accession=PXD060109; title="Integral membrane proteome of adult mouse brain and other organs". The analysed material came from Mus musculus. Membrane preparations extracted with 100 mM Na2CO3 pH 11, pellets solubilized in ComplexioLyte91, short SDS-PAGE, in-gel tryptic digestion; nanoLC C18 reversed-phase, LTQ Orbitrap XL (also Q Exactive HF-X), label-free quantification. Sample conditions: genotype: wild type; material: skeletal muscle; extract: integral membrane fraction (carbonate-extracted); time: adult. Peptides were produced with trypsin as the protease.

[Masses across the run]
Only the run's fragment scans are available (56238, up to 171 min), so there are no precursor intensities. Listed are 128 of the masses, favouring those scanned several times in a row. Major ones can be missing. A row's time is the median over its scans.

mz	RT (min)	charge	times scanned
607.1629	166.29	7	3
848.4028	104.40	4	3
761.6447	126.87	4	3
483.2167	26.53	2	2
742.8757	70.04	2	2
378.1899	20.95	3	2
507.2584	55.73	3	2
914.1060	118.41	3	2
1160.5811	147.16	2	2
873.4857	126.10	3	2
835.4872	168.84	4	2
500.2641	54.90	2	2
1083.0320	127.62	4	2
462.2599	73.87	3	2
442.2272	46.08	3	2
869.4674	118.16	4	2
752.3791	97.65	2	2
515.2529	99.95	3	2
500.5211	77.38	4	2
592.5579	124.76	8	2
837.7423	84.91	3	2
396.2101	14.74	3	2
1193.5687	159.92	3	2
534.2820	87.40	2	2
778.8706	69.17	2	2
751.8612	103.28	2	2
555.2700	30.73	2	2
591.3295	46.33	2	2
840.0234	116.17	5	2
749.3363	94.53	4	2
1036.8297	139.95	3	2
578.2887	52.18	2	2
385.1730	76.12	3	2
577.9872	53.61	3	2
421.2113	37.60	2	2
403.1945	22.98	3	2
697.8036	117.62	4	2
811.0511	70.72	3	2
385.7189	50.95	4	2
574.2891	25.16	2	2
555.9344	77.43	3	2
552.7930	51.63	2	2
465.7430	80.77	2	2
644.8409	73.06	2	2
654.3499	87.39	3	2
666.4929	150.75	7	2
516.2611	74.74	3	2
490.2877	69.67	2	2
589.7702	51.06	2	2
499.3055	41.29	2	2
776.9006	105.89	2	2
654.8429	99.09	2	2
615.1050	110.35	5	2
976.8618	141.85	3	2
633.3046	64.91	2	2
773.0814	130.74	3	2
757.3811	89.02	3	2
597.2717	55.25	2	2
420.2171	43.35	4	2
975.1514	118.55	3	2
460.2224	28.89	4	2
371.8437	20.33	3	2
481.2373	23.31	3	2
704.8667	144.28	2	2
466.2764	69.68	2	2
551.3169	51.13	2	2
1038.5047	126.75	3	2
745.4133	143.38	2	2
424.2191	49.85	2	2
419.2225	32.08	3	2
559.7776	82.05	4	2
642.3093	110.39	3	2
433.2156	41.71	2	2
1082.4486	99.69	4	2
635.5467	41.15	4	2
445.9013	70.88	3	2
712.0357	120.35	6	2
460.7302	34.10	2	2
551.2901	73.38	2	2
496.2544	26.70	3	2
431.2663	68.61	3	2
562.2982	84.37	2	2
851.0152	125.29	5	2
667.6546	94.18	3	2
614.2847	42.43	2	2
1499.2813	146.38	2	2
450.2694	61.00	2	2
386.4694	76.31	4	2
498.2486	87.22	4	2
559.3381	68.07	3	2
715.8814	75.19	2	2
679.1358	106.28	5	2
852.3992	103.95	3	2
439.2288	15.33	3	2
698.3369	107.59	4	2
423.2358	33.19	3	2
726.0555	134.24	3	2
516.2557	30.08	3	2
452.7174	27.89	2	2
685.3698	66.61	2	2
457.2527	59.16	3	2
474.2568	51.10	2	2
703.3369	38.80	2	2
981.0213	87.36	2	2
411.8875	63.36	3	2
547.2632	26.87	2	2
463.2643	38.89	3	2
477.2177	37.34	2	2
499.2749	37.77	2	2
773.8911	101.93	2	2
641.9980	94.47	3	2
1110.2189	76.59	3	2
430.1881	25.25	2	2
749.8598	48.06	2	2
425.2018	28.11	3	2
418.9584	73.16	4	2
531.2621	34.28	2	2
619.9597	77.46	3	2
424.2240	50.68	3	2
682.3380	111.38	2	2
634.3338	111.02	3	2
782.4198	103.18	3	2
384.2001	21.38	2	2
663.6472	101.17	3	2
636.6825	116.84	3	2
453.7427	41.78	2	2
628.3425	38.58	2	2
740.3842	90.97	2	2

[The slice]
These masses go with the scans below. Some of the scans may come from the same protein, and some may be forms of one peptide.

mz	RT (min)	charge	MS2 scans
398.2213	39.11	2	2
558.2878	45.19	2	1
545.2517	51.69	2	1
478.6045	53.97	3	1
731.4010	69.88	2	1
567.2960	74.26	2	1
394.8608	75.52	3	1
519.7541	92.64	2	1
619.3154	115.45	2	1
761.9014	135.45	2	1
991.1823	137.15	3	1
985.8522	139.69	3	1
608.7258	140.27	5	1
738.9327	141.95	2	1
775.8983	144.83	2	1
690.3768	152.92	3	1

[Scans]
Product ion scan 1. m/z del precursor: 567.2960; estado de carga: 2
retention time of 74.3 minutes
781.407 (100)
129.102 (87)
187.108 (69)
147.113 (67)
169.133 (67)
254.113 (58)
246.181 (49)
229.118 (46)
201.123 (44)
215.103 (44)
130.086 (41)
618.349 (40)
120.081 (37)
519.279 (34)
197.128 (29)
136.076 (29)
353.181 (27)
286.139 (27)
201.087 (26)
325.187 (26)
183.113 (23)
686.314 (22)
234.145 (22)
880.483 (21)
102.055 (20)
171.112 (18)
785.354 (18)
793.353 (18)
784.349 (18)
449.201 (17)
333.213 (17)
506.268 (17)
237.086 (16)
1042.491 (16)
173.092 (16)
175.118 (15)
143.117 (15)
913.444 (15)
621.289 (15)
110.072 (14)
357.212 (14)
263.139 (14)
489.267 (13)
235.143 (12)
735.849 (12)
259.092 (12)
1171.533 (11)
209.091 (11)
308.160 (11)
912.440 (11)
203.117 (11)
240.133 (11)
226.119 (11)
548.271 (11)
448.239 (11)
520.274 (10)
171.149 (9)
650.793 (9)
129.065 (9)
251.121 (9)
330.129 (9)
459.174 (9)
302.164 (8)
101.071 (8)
Sequence: [+27.9949]-QPVYVADVSK
Probability: 80%
Peak annotations:
| m/z | ion |
|---|---|
| 147.113 | y(1) |
| 234.145 | y(2) |
| 333.213 | y(3) |
| 448.239 | y(4) |
| 519.279 | y(5) |
| 618.349 | y(6) |
| 781.407 | y(7) |
| 880.483 | y(8) |
| 489.267 | y(9) 2+ |
| 254.113 | b(2) |
| 353.181 | b(3) |
| 129.102 | y(1)-H2O |
| 130.086 | y(1)-NH3 |
| 237.086 | b(2)-NH3 |
| 784.349 | b(7)-NH3 |
| 129.065 | a(1) |
| 226.119 | a(2) |
| 325.187 | a(3) |
| 286.139 | VAD internal |
| 449.201 | YVAD internal |
| 101.071 | Q immonium |
| 136.076 | Y immonium |

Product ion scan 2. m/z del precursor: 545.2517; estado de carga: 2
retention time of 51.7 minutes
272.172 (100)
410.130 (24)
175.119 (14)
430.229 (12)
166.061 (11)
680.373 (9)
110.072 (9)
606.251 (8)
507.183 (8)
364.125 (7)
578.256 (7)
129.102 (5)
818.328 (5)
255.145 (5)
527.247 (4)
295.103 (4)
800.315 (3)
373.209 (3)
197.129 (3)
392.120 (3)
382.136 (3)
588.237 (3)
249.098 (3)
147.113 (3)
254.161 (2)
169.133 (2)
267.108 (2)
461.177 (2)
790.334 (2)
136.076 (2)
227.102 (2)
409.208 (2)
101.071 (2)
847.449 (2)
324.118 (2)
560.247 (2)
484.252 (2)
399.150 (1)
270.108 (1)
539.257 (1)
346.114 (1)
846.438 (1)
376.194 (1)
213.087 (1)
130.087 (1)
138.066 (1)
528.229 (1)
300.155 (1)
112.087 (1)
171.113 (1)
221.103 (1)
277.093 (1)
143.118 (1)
Sequence: unknown

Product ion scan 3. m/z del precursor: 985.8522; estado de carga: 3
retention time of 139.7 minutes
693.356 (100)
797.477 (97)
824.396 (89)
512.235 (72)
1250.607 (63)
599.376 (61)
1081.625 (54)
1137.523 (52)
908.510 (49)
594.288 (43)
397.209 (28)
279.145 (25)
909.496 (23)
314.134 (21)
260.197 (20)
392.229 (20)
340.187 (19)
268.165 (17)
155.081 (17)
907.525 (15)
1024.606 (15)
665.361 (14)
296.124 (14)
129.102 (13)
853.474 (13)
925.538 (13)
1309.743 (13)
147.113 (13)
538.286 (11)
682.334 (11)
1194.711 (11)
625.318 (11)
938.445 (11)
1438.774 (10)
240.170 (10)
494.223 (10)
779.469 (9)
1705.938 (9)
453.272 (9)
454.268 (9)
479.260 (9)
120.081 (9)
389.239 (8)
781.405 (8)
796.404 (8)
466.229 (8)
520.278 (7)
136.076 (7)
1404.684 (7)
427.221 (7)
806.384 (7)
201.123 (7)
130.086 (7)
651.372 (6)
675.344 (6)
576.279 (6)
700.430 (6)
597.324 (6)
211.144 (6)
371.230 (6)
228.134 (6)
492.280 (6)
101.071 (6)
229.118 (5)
Sequence: [+27.9949]-IHISDVMPTDLPGLEDLGVQPTPLELK
Probability: 90%
Peak annotations:
| m/z | ion |
|---|---|
| 147.113 | y(1) |
| 260.197 | y(2) |
| 389.239 | y(3) |
| 599.376 | y(5) |
| 700.430 | y(6) |
| 797.477 | y(7) |
| 925.538 | y(8) |
| 1024.606 | y(9) |
| 1081.625 | y(10) |
| 1194.711 | y(11) |
| 1309.743 | y(12) |
| 1438.774 | y(13) |
| 1705.938 | y(16) |
| 853.474 | y(16) 2+ |
| 279.145 | b(2) |
| 392.229 | b(3) |
| 479.260 | b(4) |
| 594.288 | b(5) |
| 693.356 | b(6) |
| 824.396 | b(7) |
| 1137.523 | b(10) |
| 1250.607 | b(11) |
| 1404.684 | b(13) |
| 129.102 | y(1)-H2O |
| 130.086 | y(1)-NH3 |
| 371.230 | y(3)-H2O |
| 779.469 | y(7)-H2O |
| 907.525 | y(8)-H2O |
| 908.510 | y(8)-NH3 |
| 454.268 | y(8)-H2O 2+ |
| 576.279 | b(5)-H2O |
| 675.344 | b(6)-H2O |
| 806.384 | b(7)-H2O |
| 665.361 | a(6) |
| 796.404 | a(7) |
| 155.081 | PG internal |
| 201.123 | IS internal |
| 211.144 | LP internal |
| 228.134 | VQ internal |
| 229.118 | DL internal |
| 268.165 | LPG internal |
| 296.124 | PTD-H2O internal |
| 314.134 | PTD internal |
| 340.187 | PLE internal |
| 397.209 | PGLE internal |
| 427.221 | PTDL internal |
| 453.272 | PLEL internal |
| 512.235 | PGLED internal |
| 538.286 | PTPLE internal |
| 625.318 | PGLEDL internal |
| 651.372 | PTPLEL internal |
| 101.071 | Q immonium |

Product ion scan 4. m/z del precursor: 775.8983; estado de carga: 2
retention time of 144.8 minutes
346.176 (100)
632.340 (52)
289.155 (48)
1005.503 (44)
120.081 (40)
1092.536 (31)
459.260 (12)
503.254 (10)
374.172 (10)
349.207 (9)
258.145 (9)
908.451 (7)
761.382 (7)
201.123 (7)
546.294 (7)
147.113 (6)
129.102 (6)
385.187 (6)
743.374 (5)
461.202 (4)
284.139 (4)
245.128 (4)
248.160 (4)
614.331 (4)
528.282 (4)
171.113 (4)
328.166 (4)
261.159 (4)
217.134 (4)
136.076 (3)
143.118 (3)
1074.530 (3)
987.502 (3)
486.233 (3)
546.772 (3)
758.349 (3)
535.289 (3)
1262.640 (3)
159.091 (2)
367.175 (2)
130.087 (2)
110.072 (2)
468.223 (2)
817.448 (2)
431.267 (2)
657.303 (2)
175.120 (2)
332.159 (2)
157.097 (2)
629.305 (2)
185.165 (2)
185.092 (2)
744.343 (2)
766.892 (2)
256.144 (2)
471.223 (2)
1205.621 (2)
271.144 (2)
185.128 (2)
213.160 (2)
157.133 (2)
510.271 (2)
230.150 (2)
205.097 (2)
Sequence: [+27.9949]-LFGLSPFEPWTTK
Probability: 85%
Peak annotations:
| m/z | ion |
|---|---|
| 147.113 | y(1) |
| 248.160 | y(2) |
| 349.207 | y(3) |
| 535.289 | y(4) |
| 632.340 | y(5) |
| 761.382 | y(6) |
| 908.451 | y(7) |
| 1005.503 | y(8) |
| 503.254 | y(8) 2+ |
| 1092.536 | y(9) |
| 546.772 | y(9) 2+ |
| 1205.621 | y(10) |
| 1262.640 | y(11) |
| 289.155 | b(2) |
| 346.176 | b(3) |
| 459.260 | b(4) |
| 546.294 | b(5) |
| 129.102 | y(1)-H2O |
| 130.087 | y(1)-NH3 |
| 230.150 | y(2)-H2O |
| 614.331 | y(5)-H2O |
| 743.374 | y(6)-H2O |
| 987.502 | y(8)-H2O |
| 1074.530 | y(9)-H2O |
| 271.144 | b(2)-H2O |
| 328.166 | b(3)-H2O |
| 528.282 | b(5)-H2O |
| 261.159 | a(2) |
| 431.267 | a(4) |
| 766.892 | precursor-H2O 2+ |
| 143.118 | GL-CO internal |
| 157.097 | SP-CO internal |
| 171.113 | GL internal |
| 185.092 | SP internal |
| 201.123 | LS internal |
| 205.097 | FG internal |
| 217.134 | PF-CO internal |
| 245.128 | PF internal |
| 256.144 | PW-CO internal |
| 258.145 | GLS internal |
| 284.139 | PW internal |
| 332.159 | SPF internal |
| 367.175 | PWT-H2O internal |
| 374.172 | PFE internal |
| 385.187 | PWT internal |
| 461.202 | SPFE internal |
| 471.223 | PFEP internal |
| 486.233 | PWTT internal |
| 657.303 | PFEPW internal |
| 758.349 | PFEPWT internal |
| 120.081 | F immonium |
| 159.091 | W immonium |

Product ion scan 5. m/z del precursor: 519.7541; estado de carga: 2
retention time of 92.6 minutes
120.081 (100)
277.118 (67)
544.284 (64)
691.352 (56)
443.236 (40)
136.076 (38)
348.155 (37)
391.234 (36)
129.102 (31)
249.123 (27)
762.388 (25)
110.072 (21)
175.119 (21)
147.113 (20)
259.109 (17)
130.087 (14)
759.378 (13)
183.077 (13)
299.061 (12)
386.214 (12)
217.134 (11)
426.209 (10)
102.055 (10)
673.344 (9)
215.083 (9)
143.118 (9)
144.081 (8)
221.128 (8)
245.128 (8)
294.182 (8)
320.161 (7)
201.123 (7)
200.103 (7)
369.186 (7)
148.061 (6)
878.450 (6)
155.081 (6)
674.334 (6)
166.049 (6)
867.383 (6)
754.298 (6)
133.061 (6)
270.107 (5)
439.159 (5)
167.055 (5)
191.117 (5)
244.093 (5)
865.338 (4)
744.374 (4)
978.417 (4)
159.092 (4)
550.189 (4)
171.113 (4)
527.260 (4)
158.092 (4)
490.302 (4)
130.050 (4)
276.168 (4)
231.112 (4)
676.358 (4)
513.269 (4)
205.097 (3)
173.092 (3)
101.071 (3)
Sequence: [+27.9949]-TFAFTGPNR
Probability: 85%
Peak annotations:
| m/z | ion |
|---|---|
| 175.119 | y(1) |
| 386.214 | y(3) |
| 443.236 | y(4) |
| 544.284 | y(5) |
| 691.352 | y(6) |
| 762.388 | y(7) |
| 130.050 | b(1) |
| 277.118 | b(2) |
| 348.155 | b(3) |
| 158.092 | y(1)-NH3 |
| 369.186 | y(3)-NH3 |
| 426.209 | y(4)-NH3 |
| 527.260 | y(5)-NH3 |
| 673.344 | y(6)-H2O |
| 744.374 | y(7)-H2O |
| 259.109 | b(2)-H2O |
| 102.055 | a(1) |
| 249.123 | a(2) |
| 320.161 | a(3) |
| 155.081 | GP internal |
| 120.081 | F immonium |

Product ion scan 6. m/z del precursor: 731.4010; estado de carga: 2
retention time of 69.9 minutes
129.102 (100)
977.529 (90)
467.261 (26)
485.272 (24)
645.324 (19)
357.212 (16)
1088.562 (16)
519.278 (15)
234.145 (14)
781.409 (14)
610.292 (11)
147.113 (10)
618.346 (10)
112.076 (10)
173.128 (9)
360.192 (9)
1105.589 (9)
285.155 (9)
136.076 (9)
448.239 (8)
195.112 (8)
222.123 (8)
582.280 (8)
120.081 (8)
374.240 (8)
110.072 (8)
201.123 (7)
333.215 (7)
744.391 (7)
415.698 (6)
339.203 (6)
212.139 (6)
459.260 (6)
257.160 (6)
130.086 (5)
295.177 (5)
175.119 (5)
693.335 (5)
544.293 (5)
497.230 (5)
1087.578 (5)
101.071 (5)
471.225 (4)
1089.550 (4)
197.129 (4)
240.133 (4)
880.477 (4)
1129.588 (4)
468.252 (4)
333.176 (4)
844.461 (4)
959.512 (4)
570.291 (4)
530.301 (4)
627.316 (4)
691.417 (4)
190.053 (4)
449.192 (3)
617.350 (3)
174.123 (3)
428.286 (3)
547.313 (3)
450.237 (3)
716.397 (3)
Sequence: [+27.9949]-TVKQPVYVADVSK
Probability: 80%
Alternatives: TVK[+27.9949]QPVYVADVSK, 5%
The site of the modification is ambiguous.
Peak annotations (first sequence):
| m/z | ion |
|---|---|
| 147.113 | y(1) |
| 234.145 | y(2) |
| 333.215 | y(3) |
| 448.239 | y(4) |
| 519.278 | y(5) |
| 618.346 | y(6) |
| 781.409 | y(7) |
| 880.477 | y(8) |
| 977.529 | y(9) |
| 1105.589 | y(10) |
| 617.350 | y(11) 2+ |
| 357.212 | b(3) |
| 485.272 | b(4) |
| 844.461 | b(7) |
| 1129.588 | b(10) |
| 129.102 | y(1)-H2O |
| 130.086 | y(1)-NH3 |
| 959.512 | y(9)-H2O |
| 1087.578 | y(10)-H2O |
| 1088.562 | y(10)-NH3 |
| 544.293 | y(10)-H2O 2+ |
| 339.203 | b(3)-H2O |
| 467.261 | b(4)-H2O |
| 201.123 | a(2) |
| 197.129 | PV internal |
| 257.160 | KQ internal |
| 360.192 | PVY internal |
| 459.260 | PVYV internal |
| 530.301 | PVYVA internal |
| 645.324 | PVYVAD internal |
| 101.071 | Q immonium |
| 136.076 | Y immonium |

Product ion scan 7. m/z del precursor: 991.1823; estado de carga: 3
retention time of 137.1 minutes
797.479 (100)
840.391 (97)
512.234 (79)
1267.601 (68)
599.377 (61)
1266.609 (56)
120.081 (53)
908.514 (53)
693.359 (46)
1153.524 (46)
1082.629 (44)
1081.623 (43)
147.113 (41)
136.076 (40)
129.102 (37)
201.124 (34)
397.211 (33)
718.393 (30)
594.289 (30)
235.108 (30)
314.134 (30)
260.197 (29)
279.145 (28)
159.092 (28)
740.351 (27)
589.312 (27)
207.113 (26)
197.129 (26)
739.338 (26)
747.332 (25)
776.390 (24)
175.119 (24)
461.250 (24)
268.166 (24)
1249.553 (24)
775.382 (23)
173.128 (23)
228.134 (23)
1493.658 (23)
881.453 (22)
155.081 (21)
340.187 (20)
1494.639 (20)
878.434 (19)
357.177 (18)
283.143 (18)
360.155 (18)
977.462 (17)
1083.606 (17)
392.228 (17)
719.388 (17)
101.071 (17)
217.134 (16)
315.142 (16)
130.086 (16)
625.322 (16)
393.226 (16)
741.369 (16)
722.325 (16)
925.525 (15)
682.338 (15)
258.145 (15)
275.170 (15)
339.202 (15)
Against scan 3, the neutral mass is about 15.99 Da heavier. The peaks in common include that scan's b(5), b(6), y(1), y(2), y(5), y(7), y(8) and y(10). Moved by the same mass: that scan's b(7) to 840.391, b(10) to 1153.524, b(11) to 1266.609.
Sequence: [+27.9949]-IHISDVM[+15.9949]PTDLPGLEDLGVQPTPLELK
Probability: 85%
Peak annotations:
| m/z | ion |
|---|---|
| 147.113 | y(1) |
| 260.197 | y(2) |
| 599.377 | y(5) |
| 797.479 | y(7) |
| 925.525 | y(8) |
| 1081.623 | y(10) |
| 279.145 | b(2) |
| 392.228 | b(3) |
| 594.289 | b(5) |
| 693.359 | b(6) |
| 840.391 | b(7) |
| 1153.524 | b(10) |
| 1266.609 | b(11) |
| 682.338 | b(12) 2+ |
| 129.102 | y(1)-H2O |
| 130.086 | y(1)-NH3 |
| 908.514 | y(8)-NH3 |
| 461.250 | b(4)-H2O |
| 776.390 | b(7)-CH4SO |
| 268.166 | LPG internal |
| 314.134 | PTD internal |
| 340.187 | PLE internal |
| 397.211 | PGLE internal |
| 512.234 | PGLED internal |
| 625.322 | PGLEDL internal |
| 101.071 | Q immonium |
| 1082.629 | y(10) isotope |
| 1267.601 | b(11) isotope |

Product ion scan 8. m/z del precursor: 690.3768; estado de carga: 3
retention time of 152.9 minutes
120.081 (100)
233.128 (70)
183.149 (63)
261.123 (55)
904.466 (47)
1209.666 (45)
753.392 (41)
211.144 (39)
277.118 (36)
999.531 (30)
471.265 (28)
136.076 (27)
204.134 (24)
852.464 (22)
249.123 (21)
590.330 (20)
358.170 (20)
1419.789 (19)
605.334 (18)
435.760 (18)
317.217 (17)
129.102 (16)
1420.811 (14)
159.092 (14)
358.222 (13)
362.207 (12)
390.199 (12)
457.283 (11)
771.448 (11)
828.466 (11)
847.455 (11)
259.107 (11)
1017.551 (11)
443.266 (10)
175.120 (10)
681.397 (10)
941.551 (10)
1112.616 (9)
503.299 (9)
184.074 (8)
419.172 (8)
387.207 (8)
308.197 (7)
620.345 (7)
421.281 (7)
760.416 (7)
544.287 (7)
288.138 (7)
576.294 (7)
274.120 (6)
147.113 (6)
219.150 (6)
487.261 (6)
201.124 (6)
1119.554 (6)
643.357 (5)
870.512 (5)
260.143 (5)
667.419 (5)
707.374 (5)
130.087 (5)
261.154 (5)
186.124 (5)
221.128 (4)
Sequence: [+27.9949]-TFIPYPLPLFVYSWIGK
Probability: 75%
Alternatives: T[+27.9949]FIPYPLPLFVYSWIGK, 10%
The site of the modification is ambiguous.
Peak annotations (first sequence):
| m/z | ion |
|---|---|
| 147.113 | y(1) |
| 204.134 | y(2) |
| 317.217 | y(3) |
| 503.299 | y(4) |
| 590.330 | y(5) |
| 753.392 | y(6) |
| 852.464 | y(7) |
| 999.531 | y(8) |
| 1112.616 | y(9) |
| 1209.666 | y(10) |
| 605.334 | y(10) 2+ |
| 1419.789 | y(12) |
| 277.118 | b(2) |
| 390.199 | b(3) |
| 487.261 | b(4) |
| 129.102 | y(1)-H2O |
| 130.087 | y(1)-NH3 |
| 186.124 | y(2)-H2O |
| 259.107 | b(2)-H2O |
| 249.123 | a(2) |
| 362.207 | a(3) |
| 183.149 | IP-CO internal |
| 211.144 | IP internal |
| 233.128 | PY-CO internal |
| 261.123 | PY internal |
| 274.120 | SW internal |
| 308.197 | PLP internal |
| 421.281 | PLPL internal |
| 457.283 | PLFV internal |
| 620.345 | PLFVY internal |
| 667.419 | PLPLFV internal |
| 681.397 | PYPLPL internal |
| 707.374 | PLFVYS internal |
| 120.081 | F immonium |
| 136.076 | Y immonium |
| 159.092 | W immonium |

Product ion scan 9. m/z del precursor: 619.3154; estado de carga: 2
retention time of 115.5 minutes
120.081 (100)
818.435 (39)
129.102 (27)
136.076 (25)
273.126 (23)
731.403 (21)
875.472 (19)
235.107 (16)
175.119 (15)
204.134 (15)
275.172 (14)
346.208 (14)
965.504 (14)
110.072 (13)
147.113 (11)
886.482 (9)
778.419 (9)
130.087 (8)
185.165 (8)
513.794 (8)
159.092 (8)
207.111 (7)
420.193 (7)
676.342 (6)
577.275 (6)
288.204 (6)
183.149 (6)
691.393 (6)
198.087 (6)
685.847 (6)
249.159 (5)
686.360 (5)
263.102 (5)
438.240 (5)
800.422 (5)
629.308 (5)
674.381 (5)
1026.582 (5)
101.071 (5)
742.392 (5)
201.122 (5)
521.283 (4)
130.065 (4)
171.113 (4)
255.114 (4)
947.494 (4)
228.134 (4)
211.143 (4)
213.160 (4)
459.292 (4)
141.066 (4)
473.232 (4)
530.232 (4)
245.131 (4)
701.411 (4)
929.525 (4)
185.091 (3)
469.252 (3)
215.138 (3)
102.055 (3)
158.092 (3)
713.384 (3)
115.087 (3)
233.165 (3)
Sequence: SAGGIGVAVSC[+47.9847]IR
Probability: 25%
Peak annotations:
| m/z | ion |
|---|---|
| 175.119 | y(1) |
| 288.204 | y(2) |
| 965.504 | y(9) |
| 158.092 | y(1)-NH3 |
| 947.494 | y(9)-H2O |
| 141.066 | b(2)-H2O |
| 198.087 | b(3)-H2O |

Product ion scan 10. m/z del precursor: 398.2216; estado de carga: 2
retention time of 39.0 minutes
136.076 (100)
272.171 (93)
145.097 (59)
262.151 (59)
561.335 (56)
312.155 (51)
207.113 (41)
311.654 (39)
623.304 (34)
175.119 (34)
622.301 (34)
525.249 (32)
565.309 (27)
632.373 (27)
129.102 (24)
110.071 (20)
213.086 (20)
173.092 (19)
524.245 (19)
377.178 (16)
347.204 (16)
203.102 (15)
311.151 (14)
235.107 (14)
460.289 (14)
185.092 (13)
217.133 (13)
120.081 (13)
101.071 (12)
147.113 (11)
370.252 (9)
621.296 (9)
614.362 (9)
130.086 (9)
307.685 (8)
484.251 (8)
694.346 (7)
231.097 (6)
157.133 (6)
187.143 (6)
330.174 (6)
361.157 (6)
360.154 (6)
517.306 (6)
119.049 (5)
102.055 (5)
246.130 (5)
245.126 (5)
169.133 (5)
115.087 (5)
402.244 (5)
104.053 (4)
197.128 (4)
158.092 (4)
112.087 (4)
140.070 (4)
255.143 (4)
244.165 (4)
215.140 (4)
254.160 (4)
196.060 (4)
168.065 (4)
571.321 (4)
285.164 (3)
Sequence: YATLTAR
Probability: 98%
Peak annotations:
| m/z | ion |
|---|---|
| 175.119 | y(1) |
| 347.204 | y(3) |
| 460.289 | y(4) |
| 561.335 | y(5) |
| 632.373 | y(6) |
| 235.107 | b(2) |
| 158.092 | y(1)-NH3 |
| 330.174 | y(3)-NH3 |
| 614.362 | y(6)-H2O |
| 307.685 | y(6)-H2O 2+ |
| 207.113 | a(2) |
| 112.087 | R-NH3 immonium |
| 136.076 | Y immonium |

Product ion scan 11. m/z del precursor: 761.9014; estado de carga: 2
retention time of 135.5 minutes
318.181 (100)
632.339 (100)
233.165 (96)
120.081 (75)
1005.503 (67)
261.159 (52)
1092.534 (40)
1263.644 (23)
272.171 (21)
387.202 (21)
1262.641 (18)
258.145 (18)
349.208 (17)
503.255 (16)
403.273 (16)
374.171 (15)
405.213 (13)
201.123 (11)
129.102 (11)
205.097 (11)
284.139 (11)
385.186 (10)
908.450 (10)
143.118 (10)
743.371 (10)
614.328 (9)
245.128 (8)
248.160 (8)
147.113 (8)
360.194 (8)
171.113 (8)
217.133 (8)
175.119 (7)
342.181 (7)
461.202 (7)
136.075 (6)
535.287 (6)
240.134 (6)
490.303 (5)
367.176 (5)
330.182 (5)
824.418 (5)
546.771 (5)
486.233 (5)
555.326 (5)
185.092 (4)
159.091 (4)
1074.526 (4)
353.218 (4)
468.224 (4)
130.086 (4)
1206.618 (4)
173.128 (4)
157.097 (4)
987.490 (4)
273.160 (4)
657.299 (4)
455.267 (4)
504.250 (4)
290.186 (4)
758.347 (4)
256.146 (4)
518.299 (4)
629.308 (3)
Compared with scan 4, the neutral mass is about 27.99 Da lighter. Shared peaks include that scan's y(4), y(5), y(7), y(8), y(8) 2+, y(9), y(9) 2+ and y(11). Moved by the same mass: scan 4's b(2) to 261.159, b(3) to 318.181, b(5) to 518.299.
Sequence: LFGLSPFEPWTTK
Probability: 99%
Peak annotations:
| m/z | ion |
|---|---|
| 147.113 | y(1) |
| 248.160 | y(2) |
| 349.208 | y(3) |
| 535.287 | y(4) |
| 632.339 | y(5) |
| 908.450 | y(7) |
| 1005.503 | y(8) |
| 503.255 | y(8) 2+ |
| 1092.534 | y(9) |
| 546.771 | y(9) 2+ |
| 1262.641 | y(11) |
| 261.159 | b(2) |
| 318.181 | b(3) |
| 518.299 | b(5) |
| 129.102 | y(1)-H2O |
| 130.086 | y(1)-NH3 |
| 614.328 | y(5)-H2O |
| 743.371 | y(6)-H2O |
| 987.490 | y(8)-H2O |
| 1074.526 | y(9)-H2O |
| 233.165 | a(2) |
| 290.186 | a(3) |
| 490.303 | a(5) |
| 143.118 | GL-CO internal |
| 157.097 | SP-CO internal |
| 171.113 | GL internal |
| 173.128 | LS-CO internal |
| 185.092 | SP internal |
| 201.123 | LS internal |
| 205.097 | FG internal |
| 217.133 | PF-CO internal |
| 240.134 | GLS-H2O internal |
| 245.128 | PF internal |
| 256.146 | PW-CO internal |
| 258.145 | GLS internal |
| 284.139 | PW internal |
| 367.176 | PWT-H2O internal |
| 374.171 | PFE internal |
| 385.186 | PWT internal |
| 405.213 | FGLS internal |
| 461.202 | SPFE internal |
| 486.233 | PWTT internal |
| 657.299 | PFEPW internal |
| 758.347 | PFEPWT internal |
| 120.081 | F immonium |
| 159.091 | W immonium |
| 1263.644 | y(11) isotope |

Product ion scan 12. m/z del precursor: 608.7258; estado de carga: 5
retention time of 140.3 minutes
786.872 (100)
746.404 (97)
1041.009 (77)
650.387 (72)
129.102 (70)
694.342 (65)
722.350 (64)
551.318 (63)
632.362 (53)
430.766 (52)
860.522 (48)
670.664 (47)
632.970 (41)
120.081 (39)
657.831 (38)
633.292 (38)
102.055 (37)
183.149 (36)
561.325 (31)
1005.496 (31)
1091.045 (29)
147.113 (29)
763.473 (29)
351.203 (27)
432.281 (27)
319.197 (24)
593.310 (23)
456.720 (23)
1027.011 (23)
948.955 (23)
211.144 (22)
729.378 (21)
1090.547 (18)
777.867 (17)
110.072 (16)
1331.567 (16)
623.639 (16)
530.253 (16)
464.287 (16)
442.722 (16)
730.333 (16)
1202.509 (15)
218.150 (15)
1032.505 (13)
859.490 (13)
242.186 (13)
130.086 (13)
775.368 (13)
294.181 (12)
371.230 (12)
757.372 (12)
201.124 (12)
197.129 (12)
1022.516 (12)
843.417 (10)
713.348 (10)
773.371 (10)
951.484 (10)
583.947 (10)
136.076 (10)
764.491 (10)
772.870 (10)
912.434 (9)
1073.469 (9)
Sequence: EDRFLNHFANYRWFLAVPLVSLGFK
Probability: 99%
Peak annotations:
| m/z | ion |
|---|---|
| 147.113 | y(1) |
| 294.181 | y(2) |
| 351.203 | y(3) |
| 464.287 | y(4) |
| 551.318 | y(5) |
| 650.387 | y(6) |
| 763.473 | y(7) |
| 860.522 | y(8) |
| 430.766 | y(8) 2+ |
| 775.368 | b(6) |
| 912.434 | b(7) |
| 456.720 | b(7) 2+ |
| 530.253 | b(8) 2+ |
| 583.947 | b(13) 3+ |
| 948.955 | b(14) 2+ |
| 632.970 | b(14) 3+ |
| 1005.496 | b(15) 2+ |
| 670.664 | b(15) 3+ |
| 1041.009 | b(16) 2+ |
| 694.342 | b(16) 3+ |
| 1090.547 | b(17) 2+ |
| 129.102 | y(1)-H2O |
| 130.086 | y(1)-NH3 |
| 773.371 | b(12)-H2O 2+ |
| 1032.505 | b(16)-NH3 2+ |
| 102.055 | a(1) |
| 183.149 | PL-CO internal |
| 197.129 | VP internal |
| 201.124 | SL internal |
| 211.144 | PL internal |
| 110.072 | H immonium |
| 120.081 | F immonium |
| 136.076 | Y immonium |
| 1091.045 | b(17) 2+ isotope |

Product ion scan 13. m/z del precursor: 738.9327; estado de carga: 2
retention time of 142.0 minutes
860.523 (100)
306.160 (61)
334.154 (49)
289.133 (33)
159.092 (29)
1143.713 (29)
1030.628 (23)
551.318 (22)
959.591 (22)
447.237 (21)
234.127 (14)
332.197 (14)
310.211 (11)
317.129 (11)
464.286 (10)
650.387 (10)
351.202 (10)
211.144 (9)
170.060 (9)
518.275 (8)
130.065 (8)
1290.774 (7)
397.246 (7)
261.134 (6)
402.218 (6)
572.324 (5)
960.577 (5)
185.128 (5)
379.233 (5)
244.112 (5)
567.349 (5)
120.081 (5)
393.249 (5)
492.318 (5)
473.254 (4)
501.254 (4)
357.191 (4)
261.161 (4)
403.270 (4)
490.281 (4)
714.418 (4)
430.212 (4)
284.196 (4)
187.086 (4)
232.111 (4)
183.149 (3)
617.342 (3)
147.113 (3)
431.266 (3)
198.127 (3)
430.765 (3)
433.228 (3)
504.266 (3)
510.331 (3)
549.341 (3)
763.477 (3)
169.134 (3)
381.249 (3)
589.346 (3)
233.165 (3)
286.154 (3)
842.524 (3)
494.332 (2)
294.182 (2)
Compared with scan 12, the neutral mass is about 1562.74 Da lighter. Shared peaks include scan 12's y(2), y(3), y(4), y(5), y(6), y(7), y(8) and y(8) 2+.
Sequence: WFLAVPLVSLGFK
Probability: 99%
Peak annotations:
| m/z | ion |
|---|---|
| 147.113 | y(1) |
| 294.182 | y(2) |
| 351.202 | y(3) |
| 464.286 | y(4) |
| 551.318 | y(5) |
| 650.387 | y(6) |
| 763.477 | y(7) |
| 860.523 | y(8) |
| 430.765 | y(8) 2+ |
| 959.591 | y(9) |
| 1030.628 | y(10) |
| 1143.713 | y(11) |
| 1290.774 | y(12) |
| 334.154 | b(2) |
| 447.237 | b(3) |
| 518.275 | b(4) |
| 617.342 | b(5) |
| 306.160 | a(2) |
| 490.281 | a(4) |
| 589.346 | a(5) |
| 183.149 | PL-CO internal |
| 185.128 | LA internal |
| 211.144 | PL internal |
| 233.165 | FL-CO internal |
| 261.161 | FL internal |
| 284.196 | LAV internal |
| 310.211 | VPL internal |
| 332.197 | FLA internal |
| 381.249 | LAVP internal |
| 397.246 | PLVS internal |
| 431.266 | FLAV internal |
| 510.331 | PLVSL internal |
| 567.349 | PLVSLG internal |
| 120.081 | F immonium |
| 159.092 | W immonium |

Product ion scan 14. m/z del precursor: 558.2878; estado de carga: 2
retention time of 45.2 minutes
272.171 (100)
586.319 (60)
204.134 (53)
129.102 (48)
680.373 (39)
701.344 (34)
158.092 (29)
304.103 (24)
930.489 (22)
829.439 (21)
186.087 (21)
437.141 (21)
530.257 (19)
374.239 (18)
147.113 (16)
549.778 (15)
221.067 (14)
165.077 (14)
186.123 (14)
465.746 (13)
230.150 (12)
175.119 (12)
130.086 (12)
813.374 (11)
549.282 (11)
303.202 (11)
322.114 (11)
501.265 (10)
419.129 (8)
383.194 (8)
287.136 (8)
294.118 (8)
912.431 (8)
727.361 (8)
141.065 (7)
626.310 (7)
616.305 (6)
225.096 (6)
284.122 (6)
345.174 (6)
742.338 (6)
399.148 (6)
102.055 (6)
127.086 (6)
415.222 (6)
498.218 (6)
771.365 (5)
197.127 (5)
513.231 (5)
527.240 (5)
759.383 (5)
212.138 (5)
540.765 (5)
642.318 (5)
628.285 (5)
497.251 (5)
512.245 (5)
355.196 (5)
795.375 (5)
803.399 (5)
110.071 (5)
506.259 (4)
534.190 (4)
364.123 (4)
Sequence: NATKDPDAVGK
Probability: 99%
Peak annotations:
| m/z | ion |
|---|---|
| 147.113 | y(1) |
| 204.134 | y(2) |
| 303.202 | y(3) |
| 374.239 | y(4) |
| 586.319 | y(6) |
| 701.344 | y(7) |
| 829.439 | y(8) |
| 930.489 | y(9) |
| 465.746 | y(9) 2+ |
| 501.265 | y(10) 2+ |
| 186.087 | b(2) |
| 287.136 | b(3) |
| 530.257 | b(5) |
| 742.338 | b(7) |
| 813.374 | b(8) |
| 912.431 | b(9) |
| 129.102 | y(1)-H2O |
| 130.086 | y(1)-NH3 |
| 186.123 | y(2)-H2O |
| 512.245 | b(5)-H2O |
| 513.231 | b(5)-NH3 |
| 158.092 | a(2) |
| 549.282 | precursor-H2O 2+ |
| 549.778 | precursor-NH3 2+ |
| 212.138 | TK-H2O internal |
| 230.150 | TK internal |
| 284.122 | PDA internal |
| 345.174 | TKD internal |
| 383.194 | PDAV internal |
| 399.148 | DPDA internal |

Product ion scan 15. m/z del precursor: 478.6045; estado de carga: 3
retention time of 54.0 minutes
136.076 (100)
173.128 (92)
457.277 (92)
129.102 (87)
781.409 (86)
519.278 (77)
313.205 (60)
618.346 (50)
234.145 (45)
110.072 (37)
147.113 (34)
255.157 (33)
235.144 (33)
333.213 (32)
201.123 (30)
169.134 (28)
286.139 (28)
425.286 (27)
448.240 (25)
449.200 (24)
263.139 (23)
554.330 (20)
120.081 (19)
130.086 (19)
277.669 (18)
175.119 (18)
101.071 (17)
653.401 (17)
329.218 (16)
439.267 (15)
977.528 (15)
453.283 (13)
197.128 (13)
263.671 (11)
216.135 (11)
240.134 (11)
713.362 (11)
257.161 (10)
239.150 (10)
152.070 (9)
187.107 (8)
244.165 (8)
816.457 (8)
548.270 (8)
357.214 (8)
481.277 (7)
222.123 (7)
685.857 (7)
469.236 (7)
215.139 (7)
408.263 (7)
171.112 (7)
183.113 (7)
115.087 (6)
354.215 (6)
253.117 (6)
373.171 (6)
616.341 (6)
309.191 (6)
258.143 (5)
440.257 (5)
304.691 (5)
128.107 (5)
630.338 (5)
Sequence: TVKQPVYVADVSK
Probability: 99%
Peak annotations:
| m/z | ion |
|---|---|
| 147.113 | y(1) |
| 234.145 | y(2) |
| 333.213 | y(3) |
| 448.240 | y(4) |
| 519.278 | y(5) |
| 618.346 | y(6) |
| 781.409 | y(7) |
| 977.528 | y(9) |
| 201.123 | b(2) |
| 329.218 | b(3) |
| 457.277 | b(4) |
| 554.330 | b(5) |
| 277.669 | b(5) 2+ |
| 653.401 | b(6) |
| 816.457 | b(7) |
| 129.102 | y(1)-H2O |
| 130.086 | y(1)-NH3 |
| 216.135 | y(2)-H2O |
| 183.113 | b(2)-H2O |
| 439.267 | b(4)-H2O |
| 173.128 | a(2) |
| 169.134 | PV-CO internal |
| 171.112 | VA internal |
| 187.107 | VS internal |
| 197.128 | PV internal |
| 235.144 | VY-CO internal |
| 257.161 | KQ internal |
| 263.139 | VY internal |
| 286.139 | VAD internal |
| 354.215 | KQP internal |
| 373.171 | ADVS internal |
| 449.200 | YVAD internal |
| 453.283 | VKQP internal |
| 101.071 | Q immonium |
| 136.076 | Y immonium |

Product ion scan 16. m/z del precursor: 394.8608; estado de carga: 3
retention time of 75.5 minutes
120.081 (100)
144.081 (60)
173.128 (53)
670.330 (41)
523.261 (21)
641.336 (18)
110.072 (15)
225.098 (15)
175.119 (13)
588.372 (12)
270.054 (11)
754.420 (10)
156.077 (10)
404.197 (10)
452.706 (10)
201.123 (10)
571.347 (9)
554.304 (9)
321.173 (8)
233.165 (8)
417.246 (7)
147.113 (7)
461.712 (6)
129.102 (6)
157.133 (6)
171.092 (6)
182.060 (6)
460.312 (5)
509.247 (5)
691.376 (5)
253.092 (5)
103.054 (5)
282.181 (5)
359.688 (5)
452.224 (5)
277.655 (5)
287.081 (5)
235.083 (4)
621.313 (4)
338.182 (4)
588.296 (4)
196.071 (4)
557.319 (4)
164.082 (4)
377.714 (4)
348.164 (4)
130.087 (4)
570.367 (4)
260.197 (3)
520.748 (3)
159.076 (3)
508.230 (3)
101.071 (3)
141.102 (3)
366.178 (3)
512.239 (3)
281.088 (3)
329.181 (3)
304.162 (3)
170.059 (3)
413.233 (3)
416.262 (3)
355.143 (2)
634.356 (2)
Sequence: FLN[+0.9840]HFANYR
Probability: 99%
Peak annotations:
| m/z | ion |
|---|---|
| 175.119 | y(1) |
| 338.182 | y(2) |
| 452.224 | y(3) |
| 523.261 | y(4) |
| 670.330 | y(5) |
| 404.197 | y(6) 2+ |
| 461.712 | y(7) 2+ |
| 366.178 | b(6) 2+ |
| 233.165 | a(2) |
| 110.072 | H immonium |
| 120.081 | F immonium |

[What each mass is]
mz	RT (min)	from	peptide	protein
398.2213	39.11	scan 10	YATLTAR	Lmcd1
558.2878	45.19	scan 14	NATKDPDAVGK	Ndufa9
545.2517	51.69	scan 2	not assigned	-
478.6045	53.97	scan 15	TVKQPVYVADVSK	Ndufa9
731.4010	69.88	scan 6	[+27.9949]-TVKQPVYVADVSK (site uncertain)	Ndufa9
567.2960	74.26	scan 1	[+27.9949]-QPVYVADVSK (uncertain)	Ndufa9, if the peptide is right
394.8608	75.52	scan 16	FLN[+0.9840]HFANYR	Ndufa9
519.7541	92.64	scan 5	[+27.9949]-TFAFTGPNR	Ndufa9
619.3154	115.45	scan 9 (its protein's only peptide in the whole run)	SAGGIGVAVSC[+47.9847]IR (only a guess)	Rrm1, if the peptide is right (rests on one peptide)
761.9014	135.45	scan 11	LFGLSPFEPWTTK	Ndufa9
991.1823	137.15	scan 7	[+27.9949]-IHISDVM[+15.9949]PTDLPGLEDLGVQPTPLELK	Ndufa9
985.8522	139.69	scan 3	[+27.9949]-IHISDVMPTDLPGLEDLGVQPTPLELK	Ndufa9
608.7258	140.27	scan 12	EDRFLNHFANYRWFLAVPLVSLGFK	Ndufa9
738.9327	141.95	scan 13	WFLAVPLVSLGFK	Ndufa9
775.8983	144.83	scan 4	[+27.9949]-LFGLSPFEPWTTK	Ndufa9
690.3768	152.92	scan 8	[+27.9949]-TFIPYPLPLFVYSWIGK (site uncertain)	Ndufa9

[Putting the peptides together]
- Scans 3, 4, 5, 6, 7, 8, 11, 12, 13, 14, 15 and 16: 9 peptides of NADH dehydrogenase [ubiquinone] 1 alpha subcomplex subunit 9, mitochondrial (Ndufa9, Q9DC69). These scans cover residues 210-247, 251-270, 287-316 and 322-348 of its 377 residues. Scan 1 may belong here too.